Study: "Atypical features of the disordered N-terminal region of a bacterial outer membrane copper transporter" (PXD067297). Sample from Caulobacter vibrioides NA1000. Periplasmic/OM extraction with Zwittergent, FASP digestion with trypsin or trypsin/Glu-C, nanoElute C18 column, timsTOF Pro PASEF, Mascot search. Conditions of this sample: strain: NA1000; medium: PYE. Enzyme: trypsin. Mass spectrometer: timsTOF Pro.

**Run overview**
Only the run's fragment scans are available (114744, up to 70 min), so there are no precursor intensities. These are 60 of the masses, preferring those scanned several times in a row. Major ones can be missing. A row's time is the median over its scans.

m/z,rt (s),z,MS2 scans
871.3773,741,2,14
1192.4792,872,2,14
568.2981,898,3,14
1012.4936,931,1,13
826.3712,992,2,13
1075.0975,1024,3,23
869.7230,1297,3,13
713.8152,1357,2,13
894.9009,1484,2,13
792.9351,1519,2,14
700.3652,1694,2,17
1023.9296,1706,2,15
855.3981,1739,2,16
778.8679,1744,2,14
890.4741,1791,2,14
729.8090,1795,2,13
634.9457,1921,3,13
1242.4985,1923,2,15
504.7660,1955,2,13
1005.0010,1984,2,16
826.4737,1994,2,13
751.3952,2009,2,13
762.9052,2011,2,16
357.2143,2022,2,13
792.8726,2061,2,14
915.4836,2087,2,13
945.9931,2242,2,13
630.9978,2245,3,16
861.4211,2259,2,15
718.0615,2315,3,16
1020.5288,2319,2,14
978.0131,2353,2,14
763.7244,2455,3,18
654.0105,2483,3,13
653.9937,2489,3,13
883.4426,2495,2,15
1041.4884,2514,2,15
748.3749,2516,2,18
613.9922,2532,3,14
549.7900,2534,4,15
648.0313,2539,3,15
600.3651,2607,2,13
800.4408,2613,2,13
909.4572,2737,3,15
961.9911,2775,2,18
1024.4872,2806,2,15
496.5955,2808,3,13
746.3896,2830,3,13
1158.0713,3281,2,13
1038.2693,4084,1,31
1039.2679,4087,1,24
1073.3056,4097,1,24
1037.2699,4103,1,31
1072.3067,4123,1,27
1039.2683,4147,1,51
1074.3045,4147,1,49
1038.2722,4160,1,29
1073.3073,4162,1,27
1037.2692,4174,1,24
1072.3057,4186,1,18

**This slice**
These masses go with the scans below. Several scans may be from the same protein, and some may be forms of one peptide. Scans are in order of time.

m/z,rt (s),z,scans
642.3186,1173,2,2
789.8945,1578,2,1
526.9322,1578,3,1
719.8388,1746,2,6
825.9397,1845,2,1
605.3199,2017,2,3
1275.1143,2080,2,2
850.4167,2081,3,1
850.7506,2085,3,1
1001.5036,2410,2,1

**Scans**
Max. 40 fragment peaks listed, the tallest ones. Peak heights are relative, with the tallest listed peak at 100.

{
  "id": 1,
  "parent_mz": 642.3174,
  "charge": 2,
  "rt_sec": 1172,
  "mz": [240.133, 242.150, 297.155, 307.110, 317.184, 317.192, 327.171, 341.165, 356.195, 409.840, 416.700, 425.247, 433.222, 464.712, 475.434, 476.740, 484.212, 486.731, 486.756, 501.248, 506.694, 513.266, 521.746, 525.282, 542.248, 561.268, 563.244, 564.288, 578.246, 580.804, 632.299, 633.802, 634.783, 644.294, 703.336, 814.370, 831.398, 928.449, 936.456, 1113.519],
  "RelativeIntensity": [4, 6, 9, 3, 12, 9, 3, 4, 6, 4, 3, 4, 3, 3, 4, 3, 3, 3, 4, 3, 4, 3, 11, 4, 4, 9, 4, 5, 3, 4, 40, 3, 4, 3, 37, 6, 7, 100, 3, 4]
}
What it could be:
1) GLANPQAAEDAAR | 0.99
Protein: SIMPL family protein (CCNA_02378, A0A0H3CAI1)
Marked peaks:
b3	242.150
int(PQA)	297.155
y3	317.192
b4	356.195
y10(2+)	521.746
y5	561.268
b6-17	564.288
y6	632.299
parent-17(2+)	633.802
y7	703.336
y8-17	814.370
y8	831.398
y9	928.449
y11	1113.519

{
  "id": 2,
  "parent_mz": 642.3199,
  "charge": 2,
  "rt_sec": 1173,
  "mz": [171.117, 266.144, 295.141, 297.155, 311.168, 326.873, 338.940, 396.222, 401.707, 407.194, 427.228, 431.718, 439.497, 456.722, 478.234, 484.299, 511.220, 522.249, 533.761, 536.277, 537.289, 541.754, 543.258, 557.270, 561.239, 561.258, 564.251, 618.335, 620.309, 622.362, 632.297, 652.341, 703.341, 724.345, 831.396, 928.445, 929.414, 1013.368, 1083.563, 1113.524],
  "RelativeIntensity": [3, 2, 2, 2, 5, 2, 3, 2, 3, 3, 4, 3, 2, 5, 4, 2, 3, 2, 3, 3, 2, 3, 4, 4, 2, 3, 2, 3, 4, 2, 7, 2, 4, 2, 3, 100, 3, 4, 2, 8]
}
Same precursor as scan 1 and at about the same time. Recurring here: scan 1's y5, y6, y7, y8, y9 and y11.
What it could be:
1) GLANPQAAEDAAR | 0.99
Protein: SIMPL family protein (CCNA_02378, A0A0H3CAI1)
Marked peaks:
int(PQA)	297.155
int(LANP)	396.222
y8-18(2+)	407.194
y5-18	543.258
y11(2+)	557.270
y5	561.258
y6	632.297
b7	652.341
y7	703.341
y8	831.396
y9	928.445
y11	1113.524

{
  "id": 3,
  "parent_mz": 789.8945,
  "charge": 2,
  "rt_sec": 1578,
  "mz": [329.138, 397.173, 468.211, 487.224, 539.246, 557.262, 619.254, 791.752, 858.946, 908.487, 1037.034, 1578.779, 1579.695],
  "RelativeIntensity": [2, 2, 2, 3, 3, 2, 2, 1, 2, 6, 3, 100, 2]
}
What it could be:
1) REMSDATSIAAGELK | 0.60
Protein: SIMPL family protein (CCNA_02378, A0A0H3CAI1), if the peptide is right
Marked peaks:
b9-18(2+)	487.224
b5	619.254
parent	1578.779

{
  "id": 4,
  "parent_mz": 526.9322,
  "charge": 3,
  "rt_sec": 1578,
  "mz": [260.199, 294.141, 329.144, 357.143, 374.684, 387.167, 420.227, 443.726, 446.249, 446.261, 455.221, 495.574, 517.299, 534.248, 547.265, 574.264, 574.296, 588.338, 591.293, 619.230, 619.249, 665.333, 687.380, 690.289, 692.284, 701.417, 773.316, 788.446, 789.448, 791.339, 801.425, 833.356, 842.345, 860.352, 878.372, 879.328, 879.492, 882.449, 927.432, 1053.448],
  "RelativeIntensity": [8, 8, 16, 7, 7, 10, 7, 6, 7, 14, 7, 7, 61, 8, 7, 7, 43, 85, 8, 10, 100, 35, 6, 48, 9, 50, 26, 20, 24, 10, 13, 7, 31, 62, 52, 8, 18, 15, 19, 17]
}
What it could be:
1) REMSDATSIAAGELK | 0.99
Protein: SIMPL family protein (CCNA_02378, A0A0H3CAI1)
Marked peaks:
y2	260.199
int(AAGE)	329.144
b7-18(2+)	387.167
y4	446.261
y5	517.299
y6	588.338
b5	619.249
b6	690.289
y7	701.417
b7-18	773.316
y8	788.446
b7	791.339
b8-18	860.352
b8	878.372

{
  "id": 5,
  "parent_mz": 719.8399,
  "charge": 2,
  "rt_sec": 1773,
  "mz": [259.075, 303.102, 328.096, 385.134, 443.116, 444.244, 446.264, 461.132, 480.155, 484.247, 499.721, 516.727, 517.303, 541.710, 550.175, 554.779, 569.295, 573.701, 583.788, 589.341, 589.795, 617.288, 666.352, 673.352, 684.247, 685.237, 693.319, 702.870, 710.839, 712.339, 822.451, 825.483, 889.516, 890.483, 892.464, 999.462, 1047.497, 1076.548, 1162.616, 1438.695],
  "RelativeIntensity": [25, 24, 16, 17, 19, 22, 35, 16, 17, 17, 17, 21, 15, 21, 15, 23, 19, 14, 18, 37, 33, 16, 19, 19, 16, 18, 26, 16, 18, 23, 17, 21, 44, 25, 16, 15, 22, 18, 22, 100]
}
Compared with scan 4, this peptide measures about 140.11 Da lighter. The peaks in common include scan 4's y4 and y5. Shifted by that mass: scan 4's b6 to 550.175 (b5 here).
What it could be:
1) EM[+15.9949]SDATSIAAGELK | 0.90
Protein: SIMPL family protein (CCNA_02378, A0A0H3CAI1)
Marked peaks:
b2-18	259.075
y4	446.264
b4-18	461.132
y5	517.303
b5	550.175
parent-18(2+)	710.839
y9	889.516
y12	1162.616
parent	1438.695

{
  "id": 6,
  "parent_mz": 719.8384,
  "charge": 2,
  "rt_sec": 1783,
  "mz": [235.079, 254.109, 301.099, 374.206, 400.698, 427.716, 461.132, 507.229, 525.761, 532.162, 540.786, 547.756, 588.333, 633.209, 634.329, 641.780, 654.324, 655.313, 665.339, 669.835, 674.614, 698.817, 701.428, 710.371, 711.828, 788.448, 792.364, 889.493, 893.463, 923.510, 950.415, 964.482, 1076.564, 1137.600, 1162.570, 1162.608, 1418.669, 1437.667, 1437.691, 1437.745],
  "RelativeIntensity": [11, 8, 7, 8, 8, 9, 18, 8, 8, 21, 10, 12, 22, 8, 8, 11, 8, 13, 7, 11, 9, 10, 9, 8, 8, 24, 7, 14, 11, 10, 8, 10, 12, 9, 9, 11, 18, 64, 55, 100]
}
Against scan 4, this peptide measures about 140.11 Da lighter. Recurring here: that scan's y6, y7 and y8.
What it could be:
1) EM[+15.9949]SDATSIAAGELK | 0.90
Protein: SIMPL family protein (CCNA_02378, A0A0H3CAI1)
Marked peaks:
b4-18	461.132
b5-18	532.162
y6	588.333
b6-18	633.209
y13(2+)	655.313
y7	701.428
y8	788.448
y9	889.493
y12	1162.608

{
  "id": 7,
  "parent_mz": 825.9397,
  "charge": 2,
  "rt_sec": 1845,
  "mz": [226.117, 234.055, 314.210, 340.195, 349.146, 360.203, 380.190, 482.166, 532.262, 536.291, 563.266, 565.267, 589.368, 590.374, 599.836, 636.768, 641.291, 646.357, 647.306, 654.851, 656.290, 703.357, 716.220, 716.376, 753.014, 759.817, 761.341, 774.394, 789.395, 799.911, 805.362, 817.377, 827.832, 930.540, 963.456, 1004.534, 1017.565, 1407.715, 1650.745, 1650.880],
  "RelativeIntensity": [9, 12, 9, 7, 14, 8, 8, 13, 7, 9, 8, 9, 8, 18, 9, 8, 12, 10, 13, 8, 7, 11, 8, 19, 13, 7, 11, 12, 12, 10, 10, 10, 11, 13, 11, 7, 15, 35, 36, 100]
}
What it could be:
1) LTGYQASNQVTITVR | 0.90
Protein: SIMPL family protein (CCNA_02378, A0A0H3CAI1)
Marked peaks:
y10-17(2+)	536.291
y5	589.368
y11-18(2+)	599.836
b8-18	817.377
y8	930.540
b9	963.456
y9	1017.565
parent	1650.880

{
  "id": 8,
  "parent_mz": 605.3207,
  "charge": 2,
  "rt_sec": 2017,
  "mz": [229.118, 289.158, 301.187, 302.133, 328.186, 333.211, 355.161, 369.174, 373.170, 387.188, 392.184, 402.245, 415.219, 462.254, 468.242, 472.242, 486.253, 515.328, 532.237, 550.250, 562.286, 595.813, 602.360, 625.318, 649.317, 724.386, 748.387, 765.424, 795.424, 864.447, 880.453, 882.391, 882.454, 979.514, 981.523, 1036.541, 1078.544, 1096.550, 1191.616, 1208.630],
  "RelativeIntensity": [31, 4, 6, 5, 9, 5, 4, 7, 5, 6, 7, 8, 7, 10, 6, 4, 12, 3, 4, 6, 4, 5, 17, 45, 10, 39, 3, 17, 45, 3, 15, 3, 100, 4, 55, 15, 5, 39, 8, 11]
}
What it could be:
1) IDVSAVYEVSK | 0.99
Protein: SIMPL family protein (CCNA_02378, A0A0H3CAI1)
Marked peaks:
b2	229.118
int(DVS)	302.133
b3	328.186
y3	333.211
int(DVSA)	373.170
int(VYE)	392.184
b4	415.219
y4	462.254
b5-18	468.242
b5	486.253
y5	625.318
y6	724.386
b7	748.387
y7	795.424
y8-18	864.447
y8	882.454
y9	981.523
y10-18	1078.544
y10	1096.550
Looks chimeric with: ATGVDYSILGGR (2+), giving y4 402.245, y5 515.328, y6 602.360, y7 765.424, y8 880.453, y9 979.514, y10 1036.541

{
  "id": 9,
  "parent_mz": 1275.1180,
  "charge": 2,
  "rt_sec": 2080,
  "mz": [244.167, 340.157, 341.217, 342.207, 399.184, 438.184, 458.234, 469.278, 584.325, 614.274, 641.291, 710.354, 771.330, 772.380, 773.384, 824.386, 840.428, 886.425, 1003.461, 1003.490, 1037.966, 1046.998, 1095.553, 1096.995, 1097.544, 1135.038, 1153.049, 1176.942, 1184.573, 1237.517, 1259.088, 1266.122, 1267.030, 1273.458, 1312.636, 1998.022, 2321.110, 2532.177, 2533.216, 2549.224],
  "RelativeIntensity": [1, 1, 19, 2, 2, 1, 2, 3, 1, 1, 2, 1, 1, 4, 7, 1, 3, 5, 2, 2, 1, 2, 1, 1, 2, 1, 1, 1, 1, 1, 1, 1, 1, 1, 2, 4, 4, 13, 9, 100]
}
What it could be:
1) DIQTSNLNLNAQYAYEQNQPPK | 0.90
Protein: SIMPL family protein (CCNA_02378, A0A0H3CAI1)
Marked peaks:
y2	244.167
b3-17	340.157
y3	341.217
y4	469.278
b6-18	641.291
b7	772.380
y7	840.428
b8	886.425
y8	1003.490
b10-18	1095.553
b11	1184.573
parent-18(2+)	1266.122
b12	1312.636
y20	2321.110
parent	2549.224

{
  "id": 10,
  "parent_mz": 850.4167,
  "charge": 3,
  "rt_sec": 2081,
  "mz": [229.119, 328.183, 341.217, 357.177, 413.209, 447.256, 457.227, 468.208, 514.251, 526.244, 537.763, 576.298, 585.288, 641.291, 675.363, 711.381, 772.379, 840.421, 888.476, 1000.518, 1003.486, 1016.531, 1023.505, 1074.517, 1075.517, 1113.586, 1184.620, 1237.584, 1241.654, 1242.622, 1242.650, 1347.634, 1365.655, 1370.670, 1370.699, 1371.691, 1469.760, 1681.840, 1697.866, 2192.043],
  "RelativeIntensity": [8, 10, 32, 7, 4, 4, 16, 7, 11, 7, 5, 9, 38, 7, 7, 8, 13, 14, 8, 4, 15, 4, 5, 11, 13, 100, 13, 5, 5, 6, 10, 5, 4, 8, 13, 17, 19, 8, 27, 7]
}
Same neutral mass as scan 9, at another charge and at about the same time. Shared peaks include that scan's b7, y3, y7 and y8.
What it could be:
1) DIQTSNLNLNAQYAYEQNQPPK | 0.90
Protein: SIMPL family protein (CCNA_02378, A0A0H3CAI1)
Marked peaks:
b2	229.119
y3	341.217
b3	357.177
y9(2+)	537.763
b6-18	641.291
y6	711.381
b7	772.379
y7	840.421
y8	1003.486
y9	1074.517
y9 13C	1075.517
y10	1237.584
y11-18	1347.634
y11	1365.655
Looks chimeric with: DLVEGAPQNVVENVSK (2+), giving y4 447.256, b4 457.227, b5 514.251, y5 576.298, b6 585.288, y6 675.363, y8 888.476, y9 1016.531, b10 1023.505, y10 1113.586, y11 1184.620, y12 1241.654, y13 1370.699, y14 1469.760

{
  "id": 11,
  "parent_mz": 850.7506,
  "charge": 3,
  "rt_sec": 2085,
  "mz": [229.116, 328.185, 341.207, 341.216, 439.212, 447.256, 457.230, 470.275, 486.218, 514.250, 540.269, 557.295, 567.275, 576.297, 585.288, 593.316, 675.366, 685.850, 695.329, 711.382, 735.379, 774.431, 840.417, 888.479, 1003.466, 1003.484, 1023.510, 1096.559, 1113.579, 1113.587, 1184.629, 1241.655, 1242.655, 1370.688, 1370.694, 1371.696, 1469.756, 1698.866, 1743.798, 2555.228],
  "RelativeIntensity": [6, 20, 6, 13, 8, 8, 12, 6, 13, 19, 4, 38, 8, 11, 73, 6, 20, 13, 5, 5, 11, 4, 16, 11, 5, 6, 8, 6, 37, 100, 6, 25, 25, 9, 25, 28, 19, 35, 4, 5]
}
What it could be:
1) DIQTSNLNLNAQYAYEQNQPPK via the M+1 peak | 0.55
Protein: SIMPL family protein (CCNA_02378, A0A0H3CAI1), if the peptide is right
Marked peaks:
b2	229.116
y3	341.216
y6	711.382
y7	840.417
y8	1003.484

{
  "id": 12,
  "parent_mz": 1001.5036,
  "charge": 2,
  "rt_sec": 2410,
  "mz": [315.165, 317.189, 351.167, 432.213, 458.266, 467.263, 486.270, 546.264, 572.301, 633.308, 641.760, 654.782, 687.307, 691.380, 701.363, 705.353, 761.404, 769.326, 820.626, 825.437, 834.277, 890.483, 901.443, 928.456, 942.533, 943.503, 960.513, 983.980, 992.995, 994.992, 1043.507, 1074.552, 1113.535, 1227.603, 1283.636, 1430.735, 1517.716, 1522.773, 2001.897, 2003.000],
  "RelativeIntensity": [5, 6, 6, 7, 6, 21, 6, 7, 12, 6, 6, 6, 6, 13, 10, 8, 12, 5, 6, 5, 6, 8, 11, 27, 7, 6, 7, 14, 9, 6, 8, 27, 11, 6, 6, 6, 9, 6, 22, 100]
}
Compared with scan 1, this peptide measures about 718.37 Da heavier. Shared peaks include that scan's y3, y9 and y11. Moved by the same mass: scan 1's b3 to 960.513 (b10 here), b4 to 1074.552 (b11 here).
What it could be:
1) TVNGISFGLANPQAAEDAAR | 0.99
Protein: SIMPL family protein (CCNA_02378, A0A0H3CAI1)
Marked peaks:
b3	315.165
y3	317.189
y4	432.213
b5-18	467.263
b6	572.301
y13-18(2+)	633.308
b7-18	701.363
y18(2+)	901.443
y9	928.456
b10-17	943.503
b10	960.513
parent-17(2+)	992.995
b11	1074.552
y11	1113.535
y13	1283.636
y15	1517.716

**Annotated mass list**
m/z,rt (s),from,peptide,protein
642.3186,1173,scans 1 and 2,GLANPQAAEDAAR,SIMPL family protein (A0A0H3CAI1)
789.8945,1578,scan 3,REMSDATSIAAGELK (uncertain),"SIMPL family protein (A0A0H3CAI1), if the peptide is right"
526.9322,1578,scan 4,REMSDATSIAAGELK,SIMPL family protein (A0A0H3CAI1)
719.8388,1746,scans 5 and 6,EM[+15.9949]SDATSIAAGELK,SIMPL family protein (A0A0H3CAI1)
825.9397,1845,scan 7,LTGYQASNQVTITVR,SIMPL family protein (A0A0H3CAI1)
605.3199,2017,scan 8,IDVSAVYEVSK,SIMPL family protein (A0A0H3CAI1)
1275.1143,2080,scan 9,DIQTSNLNLNAQYAYEQNQPPK,SIMPL family protein (A0A0H3CAI1)
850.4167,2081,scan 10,DIQTSNLNLNAQYAYEQNQPPK,SIMPL family protein (A0A0H3CAI1)
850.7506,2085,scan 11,DIQTSNLNLNAQYAYEQNQPPK via the M+1 peak (uncertain),"SIMPL family protein (A0A0H3CAI1), if the peptide is right"
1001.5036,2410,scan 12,TVNGISFGLANPQAAEDAAR,SIMPL family protein (A0A0H3CAI1)

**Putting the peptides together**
- Scans 1, 2, 4, 5, 6, 7, 8, 9, 10 and 12: 7 peptides of SIMPL family protein (CCNA_02378, A0A0H3CAI1). These scans cover residues 98-134, 153-172, 221-235 and 238-248 of its 248 residues. Scans 3 and 11 may belong here too.